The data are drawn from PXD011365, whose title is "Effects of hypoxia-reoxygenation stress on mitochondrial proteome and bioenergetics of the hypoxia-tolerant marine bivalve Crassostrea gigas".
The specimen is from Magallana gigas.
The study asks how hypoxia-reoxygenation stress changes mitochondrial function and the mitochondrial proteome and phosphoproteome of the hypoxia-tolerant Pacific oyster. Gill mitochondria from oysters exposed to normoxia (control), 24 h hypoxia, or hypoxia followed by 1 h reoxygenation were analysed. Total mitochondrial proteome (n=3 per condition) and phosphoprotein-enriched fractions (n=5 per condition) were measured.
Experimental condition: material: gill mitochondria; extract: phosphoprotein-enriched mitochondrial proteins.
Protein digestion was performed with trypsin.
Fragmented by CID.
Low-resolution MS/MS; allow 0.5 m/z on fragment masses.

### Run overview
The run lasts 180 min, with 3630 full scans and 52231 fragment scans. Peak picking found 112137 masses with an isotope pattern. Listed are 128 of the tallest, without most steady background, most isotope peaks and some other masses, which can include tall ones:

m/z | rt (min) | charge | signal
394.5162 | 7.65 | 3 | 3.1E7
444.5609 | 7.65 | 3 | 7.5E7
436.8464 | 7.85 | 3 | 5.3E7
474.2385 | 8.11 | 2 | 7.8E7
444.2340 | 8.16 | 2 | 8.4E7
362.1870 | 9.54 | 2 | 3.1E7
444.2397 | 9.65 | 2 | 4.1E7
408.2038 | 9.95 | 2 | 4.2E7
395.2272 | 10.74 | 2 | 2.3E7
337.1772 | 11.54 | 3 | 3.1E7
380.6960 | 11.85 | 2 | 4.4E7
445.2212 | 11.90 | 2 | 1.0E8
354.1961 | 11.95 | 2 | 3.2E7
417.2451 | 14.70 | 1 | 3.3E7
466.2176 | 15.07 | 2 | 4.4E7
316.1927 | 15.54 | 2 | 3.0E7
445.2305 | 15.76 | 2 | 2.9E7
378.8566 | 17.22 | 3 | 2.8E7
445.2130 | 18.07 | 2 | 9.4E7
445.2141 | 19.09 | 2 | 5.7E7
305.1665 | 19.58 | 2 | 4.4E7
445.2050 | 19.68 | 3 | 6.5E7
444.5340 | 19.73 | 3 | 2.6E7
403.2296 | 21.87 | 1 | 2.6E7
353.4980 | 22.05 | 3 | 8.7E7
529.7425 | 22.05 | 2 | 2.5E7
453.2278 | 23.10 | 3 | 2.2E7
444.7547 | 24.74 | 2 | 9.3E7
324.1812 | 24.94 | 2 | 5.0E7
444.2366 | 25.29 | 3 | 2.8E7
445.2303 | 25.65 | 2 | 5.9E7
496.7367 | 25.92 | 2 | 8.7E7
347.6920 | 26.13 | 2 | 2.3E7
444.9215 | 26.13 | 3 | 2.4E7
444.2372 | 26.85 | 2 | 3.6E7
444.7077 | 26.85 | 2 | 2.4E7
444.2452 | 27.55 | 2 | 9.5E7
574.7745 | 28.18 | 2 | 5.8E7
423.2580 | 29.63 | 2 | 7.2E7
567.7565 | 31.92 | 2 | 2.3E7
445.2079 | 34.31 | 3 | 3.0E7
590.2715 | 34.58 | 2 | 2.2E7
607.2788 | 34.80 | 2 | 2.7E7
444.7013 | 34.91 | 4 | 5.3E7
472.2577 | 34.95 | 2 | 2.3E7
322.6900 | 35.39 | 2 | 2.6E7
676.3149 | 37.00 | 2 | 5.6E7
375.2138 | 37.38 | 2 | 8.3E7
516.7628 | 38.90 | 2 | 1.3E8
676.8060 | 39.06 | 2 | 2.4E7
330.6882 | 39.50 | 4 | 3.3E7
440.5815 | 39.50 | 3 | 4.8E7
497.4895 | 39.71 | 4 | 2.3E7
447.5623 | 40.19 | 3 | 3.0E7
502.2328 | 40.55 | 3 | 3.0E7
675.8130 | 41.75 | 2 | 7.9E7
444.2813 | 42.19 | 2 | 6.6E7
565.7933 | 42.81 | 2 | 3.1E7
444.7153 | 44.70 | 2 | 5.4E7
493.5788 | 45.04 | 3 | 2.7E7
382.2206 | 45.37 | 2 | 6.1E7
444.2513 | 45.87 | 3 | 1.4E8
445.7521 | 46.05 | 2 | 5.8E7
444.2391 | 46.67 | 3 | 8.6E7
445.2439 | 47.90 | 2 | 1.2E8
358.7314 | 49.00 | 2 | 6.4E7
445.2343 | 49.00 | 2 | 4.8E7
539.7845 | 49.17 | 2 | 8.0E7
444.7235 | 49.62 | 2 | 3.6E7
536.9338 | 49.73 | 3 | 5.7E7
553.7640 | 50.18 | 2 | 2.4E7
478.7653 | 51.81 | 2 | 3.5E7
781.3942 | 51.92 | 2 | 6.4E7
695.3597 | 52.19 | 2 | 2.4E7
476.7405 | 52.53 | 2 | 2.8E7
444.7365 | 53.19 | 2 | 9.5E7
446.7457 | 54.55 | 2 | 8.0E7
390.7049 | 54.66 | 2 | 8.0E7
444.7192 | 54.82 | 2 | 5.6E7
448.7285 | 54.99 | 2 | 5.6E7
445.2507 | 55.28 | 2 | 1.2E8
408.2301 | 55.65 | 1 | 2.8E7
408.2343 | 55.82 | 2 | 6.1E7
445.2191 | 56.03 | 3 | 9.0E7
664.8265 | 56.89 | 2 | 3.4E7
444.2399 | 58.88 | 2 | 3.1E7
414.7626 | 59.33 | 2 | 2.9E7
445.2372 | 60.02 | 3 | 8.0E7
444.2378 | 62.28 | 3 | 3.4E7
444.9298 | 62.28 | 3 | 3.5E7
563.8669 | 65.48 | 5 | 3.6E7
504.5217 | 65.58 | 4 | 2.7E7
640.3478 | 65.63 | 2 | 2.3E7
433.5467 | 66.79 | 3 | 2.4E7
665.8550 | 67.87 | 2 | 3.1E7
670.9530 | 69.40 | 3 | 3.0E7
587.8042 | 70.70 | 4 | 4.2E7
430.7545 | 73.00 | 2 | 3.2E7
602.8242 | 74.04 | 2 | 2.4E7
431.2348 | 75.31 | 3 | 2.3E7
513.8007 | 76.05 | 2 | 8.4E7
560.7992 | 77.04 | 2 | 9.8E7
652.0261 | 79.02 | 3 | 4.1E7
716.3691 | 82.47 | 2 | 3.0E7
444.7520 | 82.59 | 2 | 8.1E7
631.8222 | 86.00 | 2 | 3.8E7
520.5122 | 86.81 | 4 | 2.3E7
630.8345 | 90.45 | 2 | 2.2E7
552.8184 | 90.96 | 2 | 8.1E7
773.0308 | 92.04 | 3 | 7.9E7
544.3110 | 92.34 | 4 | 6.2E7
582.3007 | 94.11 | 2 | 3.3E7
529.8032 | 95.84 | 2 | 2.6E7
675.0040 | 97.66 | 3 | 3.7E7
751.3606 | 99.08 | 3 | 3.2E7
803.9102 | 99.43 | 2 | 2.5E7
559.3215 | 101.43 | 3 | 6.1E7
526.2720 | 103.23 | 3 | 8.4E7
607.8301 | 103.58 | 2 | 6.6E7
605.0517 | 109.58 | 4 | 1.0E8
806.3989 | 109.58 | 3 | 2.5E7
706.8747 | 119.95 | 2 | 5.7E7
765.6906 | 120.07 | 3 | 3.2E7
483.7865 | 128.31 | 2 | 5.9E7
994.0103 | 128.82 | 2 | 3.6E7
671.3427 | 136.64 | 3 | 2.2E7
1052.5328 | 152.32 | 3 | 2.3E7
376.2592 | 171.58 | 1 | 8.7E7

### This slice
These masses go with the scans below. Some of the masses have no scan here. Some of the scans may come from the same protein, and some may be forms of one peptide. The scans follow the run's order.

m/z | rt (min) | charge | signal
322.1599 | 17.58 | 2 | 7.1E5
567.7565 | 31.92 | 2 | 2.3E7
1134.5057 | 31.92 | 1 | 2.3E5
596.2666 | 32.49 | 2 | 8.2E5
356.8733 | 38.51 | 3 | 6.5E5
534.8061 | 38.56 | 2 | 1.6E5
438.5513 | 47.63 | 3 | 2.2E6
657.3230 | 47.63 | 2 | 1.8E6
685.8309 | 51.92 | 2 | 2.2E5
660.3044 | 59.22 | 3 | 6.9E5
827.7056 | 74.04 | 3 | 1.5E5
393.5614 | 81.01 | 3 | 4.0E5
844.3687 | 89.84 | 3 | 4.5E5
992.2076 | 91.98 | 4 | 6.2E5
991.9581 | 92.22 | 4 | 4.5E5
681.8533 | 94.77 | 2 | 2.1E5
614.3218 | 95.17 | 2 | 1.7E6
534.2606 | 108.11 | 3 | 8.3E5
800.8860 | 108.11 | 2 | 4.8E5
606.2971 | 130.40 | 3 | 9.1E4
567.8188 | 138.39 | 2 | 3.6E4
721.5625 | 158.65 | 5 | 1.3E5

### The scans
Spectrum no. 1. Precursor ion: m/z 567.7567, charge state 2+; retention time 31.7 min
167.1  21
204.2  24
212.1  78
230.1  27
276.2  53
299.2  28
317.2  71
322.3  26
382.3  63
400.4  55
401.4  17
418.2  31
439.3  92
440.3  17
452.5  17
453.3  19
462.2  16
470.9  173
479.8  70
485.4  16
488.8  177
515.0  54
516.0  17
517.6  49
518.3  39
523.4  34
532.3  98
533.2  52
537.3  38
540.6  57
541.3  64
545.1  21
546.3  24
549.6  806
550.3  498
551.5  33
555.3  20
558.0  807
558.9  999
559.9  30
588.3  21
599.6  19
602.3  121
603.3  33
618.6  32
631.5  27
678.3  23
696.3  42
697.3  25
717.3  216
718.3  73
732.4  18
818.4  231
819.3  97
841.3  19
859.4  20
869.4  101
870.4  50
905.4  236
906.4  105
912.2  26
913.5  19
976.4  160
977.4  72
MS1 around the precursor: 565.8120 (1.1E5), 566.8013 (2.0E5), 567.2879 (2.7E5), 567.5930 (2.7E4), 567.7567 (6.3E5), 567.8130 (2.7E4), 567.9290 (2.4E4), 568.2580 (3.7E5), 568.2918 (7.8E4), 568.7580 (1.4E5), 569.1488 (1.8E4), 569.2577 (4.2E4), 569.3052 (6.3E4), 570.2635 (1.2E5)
Matched peaks: y2 (276.2), y3 (439.3), y4 (602.3), y5 (717.3), y6 (818.4), y7 (905.4), y8 (976.4), y8^2 (488.8), y9^2 (532.3), b3 (230.1), b4 (317.2), b5 (418.2), b7 (696.3), b8 (859.4), b3-H2O (212.1), b4-H2O (299.2), b7-H2O (678.3), precursor-H2O^2 (558.9), y3 iso1 (440.3), y4 iso1 (603.3), y5 iso1 (718.3), y6 iso1 (819.3), y7 iso1 (906.4), y8 iso1 (977.4)
ID: ASASTDYYTR
Est. probability: 0.99
Not ruled out: -

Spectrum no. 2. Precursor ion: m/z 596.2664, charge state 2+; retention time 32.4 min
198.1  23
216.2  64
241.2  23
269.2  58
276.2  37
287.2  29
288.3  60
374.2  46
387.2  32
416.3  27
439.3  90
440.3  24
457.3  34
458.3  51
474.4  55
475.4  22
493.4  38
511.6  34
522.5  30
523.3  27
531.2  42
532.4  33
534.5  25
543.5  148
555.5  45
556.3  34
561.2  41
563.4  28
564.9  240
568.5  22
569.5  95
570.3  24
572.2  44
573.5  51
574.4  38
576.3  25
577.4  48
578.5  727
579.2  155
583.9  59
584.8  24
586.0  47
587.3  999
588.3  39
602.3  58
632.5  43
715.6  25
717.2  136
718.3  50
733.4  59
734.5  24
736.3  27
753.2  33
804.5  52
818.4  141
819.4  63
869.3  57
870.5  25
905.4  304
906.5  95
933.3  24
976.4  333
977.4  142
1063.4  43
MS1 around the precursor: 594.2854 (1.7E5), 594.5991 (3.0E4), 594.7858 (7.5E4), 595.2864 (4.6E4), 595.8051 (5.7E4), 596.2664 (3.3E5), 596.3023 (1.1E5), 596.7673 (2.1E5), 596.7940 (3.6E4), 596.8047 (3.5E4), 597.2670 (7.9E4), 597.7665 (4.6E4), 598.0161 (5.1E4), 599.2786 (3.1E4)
Against scan 1, this peptide measures about 57.02 Da heavier. Shared peaks include that scan's y2, y3, y4, y5, y6, y7 and y8. Moved by the same mass: that scan's b3 to 287.2, b4 to 374.2.
Matched peaks: y2 (276.2), y3 (439.3), y4 (602.3), y5 (717.2), y6 (818.4), y7 (905.4), y8 (976.4), y9 (1063.4), b2 (216.2), b3 (287.2), b4 (374.2), b2-H2O (198.1), b3-H2O (269.2), b6-H2O (572.2), precursor-H2O^2 (587.3), y3 iso1 (440.3), y5 iso1 (718.3), y6 iso1 (819.4), y7 iso1 (906.5), y8 iso1 (977.4)
ID: [+57.0215]-ASASTDYYTR
Est. probability: 0.80
Not ruled out: something else 0.20

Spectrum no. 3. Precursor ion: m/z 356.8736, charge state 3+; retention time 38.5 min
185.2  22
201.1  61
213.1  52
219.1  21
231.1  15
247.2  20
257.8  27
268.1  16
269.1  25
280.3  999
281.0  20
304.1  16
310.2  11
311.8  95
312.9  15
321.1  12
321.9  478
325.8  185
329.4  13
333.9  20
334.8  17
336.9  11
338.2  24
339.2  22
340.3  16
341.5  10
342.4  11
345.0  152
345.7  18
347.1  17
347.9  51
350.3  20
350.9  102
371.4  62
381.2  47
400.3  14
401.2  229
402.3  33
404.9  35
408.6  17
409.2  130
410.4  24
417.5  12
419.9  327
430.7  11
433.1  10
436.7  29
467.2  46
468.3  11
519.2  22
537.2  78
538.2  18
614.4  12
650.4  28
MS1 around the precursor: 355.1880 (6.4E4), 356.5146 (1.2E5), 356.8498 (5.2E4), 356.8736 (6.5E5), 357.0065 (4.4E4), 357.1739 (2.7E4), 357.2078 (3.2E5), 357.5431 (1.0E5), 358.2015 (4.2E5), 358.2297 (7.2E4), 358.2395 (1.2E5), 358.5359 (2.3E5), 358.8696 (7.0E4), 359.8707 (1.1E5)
Matched peaks: y3 (401.2), y4^2 (257.8), y5^2 (321.9), y6^2 (371.4), y7^2 (419.9), y7^3 (280.3), b2-H2O (213.1), b4-H2O (409.2), b6-H2O^2 (325.8), precursor-H2O^3 (350.9), y3 iso1 (402.3), b4-H2O iso1 (410.4)
ID: ETPVKLPER
Est. probability: 0.99
Not ruled out: -

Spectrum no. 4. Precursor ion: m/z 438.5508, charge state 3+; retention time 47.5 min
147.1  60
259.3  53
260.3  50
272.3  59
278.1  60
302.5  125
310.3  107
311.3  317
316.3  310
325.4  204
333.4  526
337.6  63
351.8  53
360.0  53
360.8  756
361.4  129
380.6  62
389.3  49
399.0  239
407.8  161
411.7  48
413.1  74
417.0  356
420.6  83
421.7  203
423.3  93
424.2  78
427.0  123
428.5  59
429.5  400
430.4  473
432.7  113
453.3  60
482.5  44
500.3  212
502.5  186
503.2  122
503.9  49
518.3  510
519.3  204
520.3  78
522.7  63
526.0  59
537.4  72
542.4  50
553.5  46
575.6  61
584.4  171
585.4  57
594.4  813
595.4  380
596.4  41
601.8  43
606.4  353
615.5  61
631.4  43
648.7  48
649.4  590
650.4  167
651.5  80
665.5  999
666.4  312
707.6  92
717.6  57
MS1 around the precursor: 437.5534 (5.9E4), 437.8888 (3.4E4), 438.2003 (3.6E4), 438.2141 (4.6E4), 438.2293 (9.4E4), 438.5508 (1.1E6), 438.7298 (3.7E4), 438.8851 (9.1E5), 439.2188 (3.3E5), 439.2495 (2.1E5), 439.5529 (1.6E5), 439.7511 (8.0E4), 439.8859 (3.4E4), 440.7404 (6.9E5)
Matched peaks: y1 (147.1), y2 (310.3), y3 (423.3), y4 (537.4), y5 (594.4), y6 (665.5), y6^2 (333.4), y7^2 (399.0), b4 (518.3), b5 (649.4), b5^2 (325.4), b6^2 (360.8), b9^2 (503.2), b10^2 (584.4), b4-H2O (500.3), b5-H2O (631.4), b5-H2O^2 (316.3), precursor-H2O^3 (432.7), b4 iso1 (519.3), y5 iso1 (595.4), b5 iso1 (650.4), y6 iso1 (666.4)
ID: RMETMAGNLYK
Est. probability: 0.99
Not ruled out: -

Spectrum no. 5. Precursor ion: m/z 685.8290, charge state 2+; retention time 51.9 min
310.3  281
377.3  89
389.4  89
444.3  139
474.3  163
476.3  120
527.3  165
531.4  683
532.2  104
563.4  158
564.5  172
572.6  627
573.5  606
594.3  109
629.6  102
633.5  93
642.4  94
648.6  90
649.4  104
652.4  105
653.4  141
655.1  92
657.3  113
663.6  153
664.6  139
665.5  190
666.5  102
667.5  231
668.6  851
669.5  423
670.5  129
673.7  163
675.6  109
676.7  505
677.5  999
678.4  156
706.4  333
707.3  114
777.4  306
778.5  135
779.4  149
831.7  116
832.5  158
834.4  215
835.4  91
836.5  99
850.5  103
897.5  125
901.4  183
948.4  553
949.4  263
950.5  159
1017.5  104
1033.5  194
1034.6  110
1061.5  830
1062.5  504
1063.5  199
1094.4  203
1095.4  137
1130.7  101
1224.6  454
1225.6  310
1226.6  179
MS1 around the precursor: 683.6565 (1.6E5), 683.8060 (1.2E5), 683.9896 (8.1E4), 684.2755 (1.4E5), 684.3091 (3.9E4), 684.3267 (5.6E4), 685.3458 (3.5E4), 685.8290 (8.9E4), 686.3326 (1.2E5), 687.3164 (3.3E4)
Matched peaks: y2 (310.3), y5 (594.3), y6 (665.5), y8 (897.5), b3 (474.3), b5 (706.4), b6 (777.4), b7 (834.4), b8 (948.4), b9 (1061.5), b9^2 (531.4), b10 (1224.6), y7-NH3 (779.4), precursor-H2O^2 (676.7), y6 iso1 (666.5), b5 iso1 (707.3), b6 iso1 (778.5), b7 iso1 (835.4), b8 iso1 (949.4), b9 iso1 (1062.5), b10 iso1 (1225.6)
ID: RM[+57.0215]ETMAGNLYK
Est. probability: 0.30
Not ruled out: [+57.0215]-RMETMAGNLYK 0.15; RME[+57.0215]TMAGNLYK 0.15; something else 0.40
The doubt is over which residue is modified.

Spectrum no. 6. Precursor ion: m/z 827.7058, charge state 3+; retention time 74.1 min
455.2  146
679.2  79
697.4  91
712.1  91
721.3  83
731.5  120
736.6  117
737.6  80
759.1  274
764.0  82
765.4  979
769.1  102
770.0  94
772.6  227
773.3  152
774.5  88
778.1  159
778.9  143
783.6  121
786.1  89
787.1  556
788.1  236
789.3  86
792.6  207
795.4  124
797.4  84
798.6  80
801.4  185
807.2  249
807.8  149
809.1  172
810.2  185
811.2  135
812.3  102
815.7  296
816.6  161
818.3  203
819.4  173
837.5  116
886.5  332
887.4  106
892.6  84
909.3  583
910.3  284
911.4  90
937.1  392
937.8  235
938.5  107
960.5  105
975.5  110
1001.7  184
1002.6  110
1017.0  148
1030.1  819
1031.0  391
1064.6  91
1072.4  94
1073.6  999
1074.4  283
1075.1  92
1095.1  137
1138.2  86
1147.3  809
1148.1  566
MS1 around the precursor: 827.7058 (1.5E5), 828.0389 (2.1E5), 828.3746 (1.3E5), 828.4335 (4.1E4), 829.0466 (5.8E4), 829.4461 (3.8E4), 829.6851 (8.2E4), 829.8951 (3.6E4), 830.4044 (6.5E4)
Matched peaks: y6 (697.4), y8 (909.3), y13^2 (772.6), y15^2 (886.5), y16^2 (937.1), y17^2 (1001.7), y18^2 (1030.1), y19^2 (1073.6), y20^2 (1147.3), y20^3 (765.4), b9 (938.5), b14^2 (787.1), y8 iso1 (910.3)
ID: TSFSGETVEADRYEPDYTSQAK
Est. probability: 0.99
Not ruled out: -

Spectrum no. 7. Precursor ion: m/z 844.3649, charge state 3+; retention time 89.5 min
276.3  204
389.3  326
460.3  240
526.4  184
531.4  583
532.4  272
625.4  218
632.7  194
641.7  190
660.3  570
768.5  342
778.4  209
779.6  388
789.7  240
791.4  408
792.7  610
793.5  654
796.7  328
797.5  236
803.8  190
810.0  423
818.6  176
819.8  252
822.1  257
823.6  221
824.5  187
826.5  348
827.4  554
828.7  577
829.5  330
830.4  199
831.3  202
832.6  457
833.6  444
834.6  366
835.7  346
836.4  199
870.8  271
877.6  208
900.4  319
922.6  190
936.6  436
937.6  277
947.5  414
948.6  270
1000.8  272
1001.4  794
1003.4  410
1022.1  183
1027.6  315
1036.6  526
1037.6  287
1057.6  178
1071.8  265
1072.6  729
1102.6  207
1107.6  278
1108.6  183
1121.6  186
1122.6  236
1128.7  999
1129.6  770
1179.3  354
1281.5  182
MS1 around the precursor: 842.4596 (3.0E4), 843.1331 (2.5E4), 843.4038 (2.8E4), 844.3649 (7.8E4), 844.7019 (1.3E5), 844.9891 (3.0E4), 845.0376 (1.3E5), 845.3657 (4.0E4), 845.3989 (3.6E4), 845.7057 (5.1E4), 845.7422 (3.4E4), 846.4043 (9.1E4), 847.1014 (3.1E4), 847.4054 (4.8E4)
Matched peaks: y2 (276.3), y3 (389.3), y4 (460.3), y5 (531.4), y6 (660.3), y7 (791.4), y9 (947.5), y10 (1121.6), y11 (1281.5), y11^2 (641.7), y16^2 (877.6), b6 (778.4), b13^2 (792.7), b15^2 (870.8), b16^2 (936.6), b17^2 (1000.8), b18^2 (1036.6), b19^2 (1071.8), b20^2 (1128.7), y8-NH3 (831.3), b21^2 or b10 (1179.3), y5 iso1 (532.4), y9 iso1 (948.6)
ID: GFC[+57.0215]HLYSGQEAC[+57.0215]C[+71.0371]VGMEAAITR
Est. probability: 0.75
Not ruled out: something else 0.25

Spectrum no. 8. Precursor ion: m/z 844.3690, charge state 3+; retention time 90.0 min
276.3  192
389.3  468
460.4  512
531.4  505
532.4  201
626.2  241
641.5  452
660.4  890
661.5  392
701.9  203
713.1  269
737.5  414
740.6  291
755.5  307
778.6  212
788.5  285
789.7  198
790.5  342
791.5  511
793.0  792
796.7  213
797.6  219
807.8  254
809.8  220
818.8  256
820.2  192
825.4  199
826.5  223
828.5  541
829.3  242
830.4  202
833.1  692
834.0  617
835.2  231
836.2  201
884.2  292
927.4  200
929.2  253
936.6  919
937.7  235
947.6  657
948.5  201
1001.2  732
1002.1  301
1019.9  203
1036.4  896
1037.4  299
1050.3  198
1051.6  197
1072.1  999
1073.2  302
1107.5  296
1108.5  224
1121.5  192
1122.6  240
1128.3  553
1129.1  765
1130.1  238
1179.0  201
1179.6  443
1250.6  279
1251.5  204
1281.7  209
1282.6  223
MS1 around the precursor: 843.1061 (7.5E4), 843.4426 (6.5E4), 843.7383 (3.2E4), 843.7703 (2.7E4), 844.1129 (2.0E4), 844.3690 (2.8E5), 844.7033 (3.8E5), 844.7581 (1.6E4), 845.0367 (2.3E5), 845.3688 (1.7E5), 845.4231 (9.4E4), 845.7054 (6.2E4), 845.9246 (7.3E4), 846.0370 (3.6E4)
Matched peaks: y2 (276.3), y3 (389.3), y4 (460.4), y5 (531.4), y6 (660.4), y7 (791.5), y9 (947.6), y10 (1107.5), y11 (1281.7), y11^2 (641.5), b10 (1179.6), b11 (1250.6), b11^2 (626.2), b12^2 (713.1), b13^2 (793.0), b16^2 (936.6), b17^2 (1001.2), b18^2 (1036.4), b19^2 (1072.1), b20^2 (1128.3), b21^2 (1179.0), b16-H2O^2 (927.4), y5 iso1 (532.4), y6 iso1 (661.5), y9 iso1 (948.5), y10 iso1 (1108.5), b11 iso1 (1251.5)
ID: GFC[+57.0215]HLYSGQEAC[+71.0371]C[+57.0215]VGMEAAITR
Est. probability: 0.75
Not ruled out: something else 0.25

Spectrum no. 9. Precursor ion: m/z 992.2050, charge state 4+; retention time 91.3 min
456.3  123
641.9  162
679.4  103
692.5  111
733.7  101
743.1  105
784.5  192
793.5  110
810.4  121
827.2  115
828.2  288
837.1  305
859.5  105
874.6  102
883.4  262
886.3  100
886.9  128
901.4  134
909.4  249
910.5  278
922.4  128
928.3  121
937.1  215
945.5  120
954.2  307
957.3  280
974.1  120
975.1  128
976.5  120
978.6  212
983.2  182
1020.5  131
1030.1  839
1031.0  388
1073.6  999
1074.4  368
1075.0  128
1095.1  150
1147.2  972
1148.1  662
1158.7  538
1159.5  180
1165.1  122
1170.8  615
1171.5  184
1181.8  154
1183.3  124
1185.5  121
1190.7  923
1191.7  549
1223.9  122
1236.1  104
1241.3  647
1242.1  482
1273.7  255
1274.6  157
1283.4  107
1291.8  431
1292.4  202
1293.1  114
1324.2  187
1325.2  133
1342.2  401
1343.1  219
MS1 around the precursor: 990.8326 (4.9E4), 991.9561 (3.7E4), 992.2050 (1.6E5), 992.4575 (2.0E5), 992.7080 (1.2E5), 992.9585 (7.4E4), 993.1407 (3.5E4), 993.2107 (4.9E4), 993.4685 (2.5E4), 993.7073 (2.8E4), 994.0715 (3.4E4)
Matched peaks: y8 (909.4), y16^2 (937.1), y18^2 (1030.1), y19^2 (1073.6), y21^2 (1190.7), y22^2 (1241.3), y23^2 (1291.8), y24^2 (1342.2), y31^3 (1170.8), b4 (456.3), b7 (810.4), b11^2 (641.9), b12^2 (692.5), b13^2 (743.1), b16^2 (910.5), b17^2 (954.2), y9-H2O (1020.5), y6-H2O or y11^2 (679.4), b14^2 or b7-NH3 (793.5), b15^2 or y14^2 (837.1), y20^2 or b21^2 (1147.2)
ID: VDKIPEQDEEVTTTSFSGETVEADRYEPDYTSQAK with an M+1 precursor
Est. probability: 0.85
Not ruled out: something else 0.15

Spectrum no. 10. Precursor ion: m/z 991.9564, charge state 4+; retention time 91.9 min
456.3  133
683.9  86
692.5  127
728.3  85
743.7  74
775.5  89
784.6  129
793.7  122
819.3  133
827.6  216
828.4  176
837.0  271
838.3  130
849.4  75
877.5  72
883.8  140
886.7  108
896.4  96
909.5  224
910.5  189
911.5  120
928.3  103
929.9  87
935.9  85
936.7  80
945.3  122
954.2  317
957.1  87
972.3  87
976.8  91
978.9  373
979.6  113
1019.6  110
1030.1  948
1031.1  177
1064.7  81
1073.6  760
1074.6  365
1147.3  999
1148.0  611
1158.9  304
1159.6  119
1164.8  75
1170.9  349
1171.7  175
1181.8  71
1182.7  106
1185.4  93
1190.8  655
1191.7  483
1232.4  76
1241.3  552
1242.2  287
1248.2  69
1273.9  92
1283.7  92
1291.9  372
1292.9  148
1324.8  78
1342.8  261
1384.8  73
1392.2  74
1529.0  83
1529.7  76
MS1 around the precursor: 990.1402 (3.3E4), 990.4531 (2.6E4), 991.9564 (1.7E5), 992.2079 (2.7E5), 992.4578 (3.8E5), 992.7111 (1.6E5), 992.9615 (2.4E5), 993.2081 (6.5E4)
Against scan 6, the neutral mass is about 1483.70 Da heavier. Recurring here: scan 6's y8, y15^2, y18^2 and y19^2. Moved by the same mass, divided by the ion's charge: scan 6's b14^2 to 1529.0 (b27^2 here).
Matched peaks: y8 (909.5), y15^2 (886.7), y18^2 (1030.1), y19^2 (1073.6), y21^2 (1190.8), y22^2 (1241.3), y23^2 (1291.9), y25^3 (928.3), y31^3 (1170.9), b4 (456.3), b12^2 (692.5), b14^2 (793.7), b17^2 (954.2), b26^3 (976.8), b27^2 (1529.0), b27^3 (1019.6), b34^3 (1273.9), y19-H2O^2 (1064.7), b15^2 or y14^2 (837.0), y20^2 or b21^2 (1147.3)
ID: VDKIPEQDEEVTTTSFSGETVEADRYEPDYTSQAK
Est. probability: 0.90
Not ruled out: -

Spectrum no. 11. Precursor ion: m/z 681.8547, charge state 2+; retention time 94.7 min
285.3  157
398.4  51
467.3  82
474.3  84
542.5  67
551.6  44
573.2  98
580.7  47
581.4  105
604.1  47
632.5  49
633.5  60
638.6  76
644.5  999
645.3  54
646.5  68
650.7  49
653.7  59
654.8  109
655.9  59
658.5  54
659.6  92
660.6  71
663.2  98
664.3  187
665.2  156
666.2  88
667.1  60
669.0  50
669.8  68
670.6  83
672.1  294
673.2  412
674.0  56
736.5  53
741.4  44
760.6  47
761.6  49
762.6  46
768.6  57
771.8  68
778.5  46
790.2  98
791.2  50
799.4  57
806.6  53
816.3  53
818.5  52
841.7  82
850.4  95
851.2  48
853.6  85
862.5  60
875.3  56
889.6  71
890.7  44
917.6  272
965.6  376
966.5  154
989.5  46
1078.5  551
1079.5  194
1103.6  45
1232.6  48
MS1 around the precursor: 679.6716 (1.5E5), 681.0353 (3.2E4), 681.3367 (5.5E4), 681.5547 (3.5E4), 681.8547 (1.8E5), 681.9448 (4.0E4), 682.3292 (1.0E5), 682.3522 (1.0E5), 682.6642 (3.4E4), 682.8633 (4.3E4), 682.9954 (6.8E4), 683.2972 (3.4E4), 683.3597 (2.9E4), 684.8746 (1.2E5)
Matched peaks: y4 (474.3), y5 (573.2), y6 (736.5), y7 (850.4), y8 (965.6), y9 (1078.5), b2 (285.3), b3 (398.4), b6 (790.2), b7 (889.6), precursor-H2O^2 (673.2), b6 iso1 (791.2), y7 iso1 (851.2), b7 iso1 (890.7), y8 iso1 (966.5), y9 iso1 (1079.5)
ID: [+57.0215]-VQIDNYVDLAR
Est. probability: 0.60
Not ruled out: something else 0.40

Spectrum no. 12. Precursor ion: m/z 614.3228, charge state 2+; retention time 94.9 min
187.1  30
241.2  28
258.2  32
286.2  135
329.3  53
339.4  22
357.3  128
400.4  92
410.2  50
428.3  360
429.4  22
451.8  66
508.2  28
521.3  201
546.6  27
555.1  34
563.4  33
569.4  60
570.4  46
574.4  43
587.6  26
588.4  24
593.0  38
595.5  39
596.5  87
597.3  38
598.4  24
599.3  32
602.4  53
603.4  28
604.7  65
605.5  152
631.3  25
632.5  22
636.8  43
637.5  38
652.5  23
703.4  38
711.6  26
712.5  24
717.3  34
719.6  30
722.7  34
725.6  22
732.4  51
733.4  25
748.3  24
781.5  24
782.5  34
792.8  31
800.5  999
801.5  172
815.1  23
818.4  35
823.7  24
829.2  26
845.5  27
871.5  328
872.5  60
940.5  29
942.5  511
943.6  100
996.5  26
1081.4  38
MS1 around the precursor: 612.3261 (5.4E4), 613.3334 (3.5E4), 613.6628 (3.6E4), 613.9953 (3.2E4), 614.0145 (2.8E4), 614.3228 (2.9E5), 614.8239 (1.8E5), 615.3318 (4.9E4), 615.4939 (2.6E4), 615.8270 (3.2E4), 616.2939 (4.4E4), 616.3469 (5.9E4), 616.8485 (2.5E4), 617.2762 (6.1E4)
Matched peaks: y6 (703.4), y7 (800.5), y8 (871.5), y9 (942.5), y10^2 (521.3), b2 (187.1), b3 (286.2), b4 (357.3), b5 (428.3), b7 (596.5), b5-H2O (410.2), a3 (258.2), a4 (329.3), a5 (400.4), a10 (940.5), precursor-H2O^2 (605.5), b5 iso1 (429.4), b7 iso1 (597.3), y7 iso1 (801.5), y8 iso1 (872.5), y9 iso1 (943.6)
ID: DAVAAPADAWLK
Est. probability: 0.99
Not ruled out: -

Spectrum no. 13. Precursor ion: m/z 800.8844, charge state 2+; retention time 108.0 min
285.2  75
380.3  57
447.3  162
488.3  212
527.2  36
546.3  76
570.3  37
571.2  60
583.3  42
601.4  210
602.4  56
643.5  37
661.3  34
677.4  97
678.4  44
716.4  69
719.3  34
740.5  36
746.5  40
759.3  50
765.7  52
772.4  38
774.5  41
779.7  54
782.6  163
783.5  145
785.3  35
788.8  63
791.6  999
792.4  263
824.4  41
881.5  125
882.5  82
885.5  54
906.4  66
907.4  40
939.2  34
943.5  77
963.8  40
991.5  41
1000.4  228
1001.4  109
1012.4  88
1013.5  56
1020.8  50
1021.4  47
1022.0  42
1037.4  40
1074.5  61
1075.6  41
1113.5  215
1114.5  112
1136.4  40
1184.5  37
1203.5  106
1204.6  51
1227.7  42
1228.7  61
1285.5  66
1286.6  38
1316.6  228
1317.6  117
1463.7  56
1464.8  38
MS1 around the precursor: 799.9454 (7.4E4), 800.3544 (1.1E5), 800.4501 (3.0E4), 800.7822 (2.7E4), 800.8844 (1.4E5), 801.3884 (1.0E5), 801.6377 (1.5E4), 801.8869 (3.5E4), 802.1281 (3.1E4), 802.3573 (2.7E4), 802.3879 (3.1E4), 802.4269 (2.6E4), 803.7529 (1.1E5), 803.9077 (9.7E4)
Matched peaks: y4 (488.3), y5 (601.4), y6 (716.4), y8 (943.5), y9 (1074.5), y10 (1203.5), y11 (1316.6), y12 (1463.7), b2 (285.2), b4 (527.2), b6 (772.4), b7 (885.5), b8 (1000.4), b9 (1113.5), y5-H2O (583.3), b3-H2O (380.3), precursor-H2O^2 (791.6), b8 iso1 (1001.4), y9 iso1 (1075.6), b9 iso1 (1114.5), y10 iso1 (1204.6), y11 iso1 (1317.6), y12 iso1 (1464.8)
ID: HFLEMNIDLPEDK
Est. probability: 0.99
Not ruled out: -

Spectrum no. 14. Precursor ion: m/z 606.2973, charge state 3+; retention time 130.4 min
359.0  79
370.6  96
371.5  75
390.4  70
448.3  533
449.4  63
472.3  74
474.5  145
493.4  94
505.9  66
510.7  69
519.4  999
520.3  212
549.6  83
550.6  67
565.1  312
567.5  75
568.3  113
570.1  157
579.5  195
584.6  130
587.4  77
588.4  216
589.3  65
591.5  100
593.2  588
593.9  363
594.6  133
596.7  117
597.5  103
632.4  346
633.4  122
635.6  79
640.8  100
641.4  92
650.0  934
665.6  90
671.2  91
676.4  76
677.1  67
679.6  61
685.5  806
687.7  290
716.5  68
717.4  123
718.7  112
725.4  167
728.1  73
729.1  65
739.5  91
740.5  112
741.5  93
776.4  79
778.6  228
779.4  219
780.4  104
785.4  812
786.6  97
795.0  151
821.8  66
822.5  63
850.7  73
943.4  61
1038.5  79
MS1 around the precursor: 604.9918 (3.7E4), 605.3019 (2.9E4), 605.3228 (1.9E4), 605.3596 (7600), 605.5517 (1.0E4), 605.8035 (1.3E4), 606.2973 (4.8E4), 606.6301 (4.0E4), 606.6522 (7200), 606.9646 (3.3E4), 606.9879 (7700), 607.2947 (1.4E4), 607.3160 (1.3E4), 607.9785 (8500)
Matched peaks: y3 (448.3), y4 (519.4), y5 (632.4), y6^2 (390.4), y7 (850.7), y8^2 (474.5), y14^2 (795.0), y15^3 (568.3), b4 (472.3), b10 (1038.5), b11^2 (593.2), b12^2 (650.0), b13^2 (685.5), b14^2 (778.6), b12-H2O^2 (640.8), y3 iso1 (449.4), y4 iso1 (520.3), y5 iso1 (633.4)
ID: DLQDHFGGPAFLAWSR
Est. probability: 0.99
Not ruled out: -

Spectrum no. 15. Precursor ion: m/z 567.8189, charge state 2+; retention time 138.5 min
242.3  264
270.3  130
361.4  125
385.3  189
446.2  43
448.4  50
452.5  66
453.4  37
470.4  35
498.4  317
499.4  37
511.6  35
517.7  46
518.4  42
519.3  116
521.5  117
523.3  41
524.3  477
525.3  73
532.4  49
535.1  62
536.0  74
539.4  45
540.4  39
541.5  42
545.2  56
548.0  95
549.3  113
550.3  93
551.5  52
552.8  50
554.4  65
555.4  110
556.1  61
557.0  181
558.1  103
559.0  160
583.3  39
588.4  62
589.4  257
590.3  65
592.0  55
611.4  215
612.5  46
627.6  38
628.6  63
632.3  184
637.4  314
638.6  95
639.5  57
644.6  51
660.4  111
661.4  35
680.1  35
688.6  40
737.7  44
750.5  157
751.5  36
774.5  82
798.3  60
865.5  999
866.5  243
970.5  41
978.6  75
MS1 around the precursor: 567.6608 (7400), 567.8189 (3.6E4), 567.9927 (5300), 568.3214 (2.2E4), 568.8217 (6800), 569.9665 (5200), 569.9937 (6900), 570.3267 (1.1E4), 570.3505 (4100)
Matched peaks: y2 (361.4), y3 (524.3), y4 (637.4), y5 (750.5), y6 (865.5), y7 (978.6), b2 (270.3), b3 (385.3), b4 (498.4), b5 (611.4), b6 (774.5), a2 (242.3), a4 (470.4), precursor-H2O^2 (559.0), b4 iso1 (499.4), y3 iso1 (525.3), b5 iso1 (612.5), y5 iso1 (751.5), y6 iso1 (866.5)
ID: [+57.0215]-VLDLIYWR
Est. probability: 0.70
Not ruled out: something else 0.30

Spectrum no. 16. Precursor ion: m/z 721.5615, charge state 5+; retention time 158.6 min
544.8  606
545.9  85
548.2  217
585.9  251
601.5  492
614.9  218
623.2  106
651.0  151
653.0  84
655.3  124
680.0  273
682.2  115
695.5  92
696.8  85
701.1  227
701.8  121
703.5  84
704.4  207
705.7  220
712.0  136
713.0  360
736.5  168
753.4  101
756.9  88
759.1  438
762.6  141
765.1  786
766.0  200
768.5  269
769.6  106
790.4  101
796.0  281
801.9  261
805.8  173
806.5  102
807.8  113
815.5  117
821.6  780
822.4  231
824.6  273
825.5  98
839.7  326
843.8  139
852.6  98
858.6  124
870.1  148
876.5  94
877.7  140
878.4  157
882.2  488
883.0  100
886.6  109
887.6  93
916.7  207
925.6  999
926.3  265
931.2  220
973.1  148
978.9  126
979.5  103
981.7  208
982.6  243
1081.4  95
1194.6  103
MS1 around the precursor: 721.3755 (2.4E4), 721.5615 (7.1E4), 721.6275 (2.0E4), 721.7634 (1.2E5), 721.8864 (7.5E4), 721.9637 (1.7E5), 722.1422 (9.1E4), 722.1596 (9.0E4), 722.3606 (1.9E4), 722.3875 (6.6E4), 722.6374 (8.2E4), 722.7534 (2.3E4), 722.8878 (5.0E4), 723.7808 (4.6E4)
Matched peaks: y10^2 (544.8), y11^2 (601.5), y14^2 (759.1), y16^2 (882.2), y17^2 (925.6), b13^2 (680.0), b14^2 (736.5), b15^2 (765.1), b16^2 (821.6), b24^3 (839.7)
ID: GDIHAVESHGNQLLGLLSDMDTVLGSDSHFLLGR
Est. probability: 0.90
Not ruled out: -

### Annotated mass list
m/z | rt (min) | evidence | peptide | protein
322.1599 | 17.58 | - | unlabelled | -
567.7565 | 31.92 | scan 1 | ASASTDYYTR | a variant or close relative of Pyruvate dehydrogenase E1 component subunit alpha (A0A8W8JG17)
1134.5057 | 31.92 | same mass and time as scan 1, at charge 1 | ASASTDYYTR | a variant or close relative of Pyruvate dehydrogenase E1 component subunit alpha (A0A8W8JG17)
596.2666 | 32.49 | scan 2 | [+57.0215]-ASASTDYYTR (uncertain) | a variant or close relative of Pyruvate dehydrogenase E1 component subunit alpha (A0A8W8JG17), if the peptide is right
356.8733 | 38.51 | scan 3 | ETPVKLPER | Reticulon-like protein (A0A8W8I7Z2)
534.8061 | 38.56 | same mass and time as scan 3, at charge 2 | ETPVKLPER | Reticulon-like protein (A0A8W8I7Z2)
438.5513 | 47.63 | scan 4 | RMETMAGNLYK | Pyruvate dehydrogenase E1 component subunit alpha (A0A8W8JG17)
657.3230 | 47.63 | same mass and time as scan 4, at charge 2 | RMETMAGNLYK | Pyruvate dehydrogenase E1 component subunit alpha (A0A8W8JG17)
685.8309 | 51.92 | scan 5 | RM[+57.0215]ETMAGNLYK (only a guess) | Pyruvate dehydrogenase E1 component subunit alpha (A0A8W8JG17), if the peptide is right
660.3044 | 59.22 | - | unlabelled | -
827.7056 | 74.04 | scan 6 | TSFSGETVEADRYEPDYTSQAK | Reticulon-like protein (A0A8W8I7Z2)
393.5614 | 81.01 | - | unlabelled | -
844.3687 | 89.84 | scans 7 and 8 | GFC[+57.0215]HLYSGQEAC[+57.0215]C[+71.0371]VGMEAAITR (uncertain) | Pyruvate dehydrogenase E1 component subunit alpha (A0A8W8JG17), if the peptide is right
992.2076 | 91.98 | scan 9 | VDKIPEQDEEVTTTSFSGETVEADRYEPDYTSQAK with an M+1 precursor | Reticulon-like protein (A0A8W8I7Z2)
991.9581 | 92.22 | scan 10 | VDKIPEQDEEVTTTSFSGETVEADRYEPDYTSQAK | Reticulon-like protein (A0A8W8I7Z2)
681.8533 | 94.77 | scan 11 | [+57.0215]-VQIDNYVDLAR (uncertain) | Reticulon-like protein (A0A8W8I7Z2), if the peptide is right
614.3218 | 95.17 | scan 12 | DAVAAPADAWLK | a variant or close relative of Reticulon-like protein (A0A8W8I7Z2)
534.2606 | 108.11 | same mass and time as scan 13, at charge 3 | HFLEMNIDLPEDK | Reticulon-like protein (A0A8W8I7Z2)
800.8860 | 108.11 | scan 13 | HFLEMNIDLPEDK | Reticulon-like protein (A0A8W8I7Z2)
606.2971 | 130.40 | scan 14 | DLQDHFGGPAFLAWSR | Alpha-N-acetylglucosaminidase (K1QMS4)
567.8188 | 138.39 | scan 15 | [+57.0215]-VLDLIYWR (uncertain) | a variant or close relative of Reticulon-like protein (A0A8W8I7Z2), if the peptide is right
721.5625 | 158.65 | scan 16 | GDIHAVESHGNQLLGLLSDMDTVLGSDSHFLLGR | Alpha-N-acetylglucosaminidase (K1QMS4)

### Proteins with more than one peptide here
- Scans 1 and 4: 2 peptides of Pyruvate dehydrogenase E1 component subunit alpha (A0A8W8JG17, Magallana gigas) or of its close relatives. Scans 2, 5, 7 and 8 may belong here too.
- Scans 3, 6, 9, 10, 12 and 13: 5 peptides of Reticulon-like protein (A0A8W8I7Z2, Magallana gigas) or of its close relatives. Scans 11 and 15 may belong here too.
- Scans 14 and 16: 2 peptides of Alpha-N-acetylglucosaminidase (CGI_10021969, K1QMS4, Magallana gigas). These scans cover residues 201-216 and 653-686 of its 859 residues.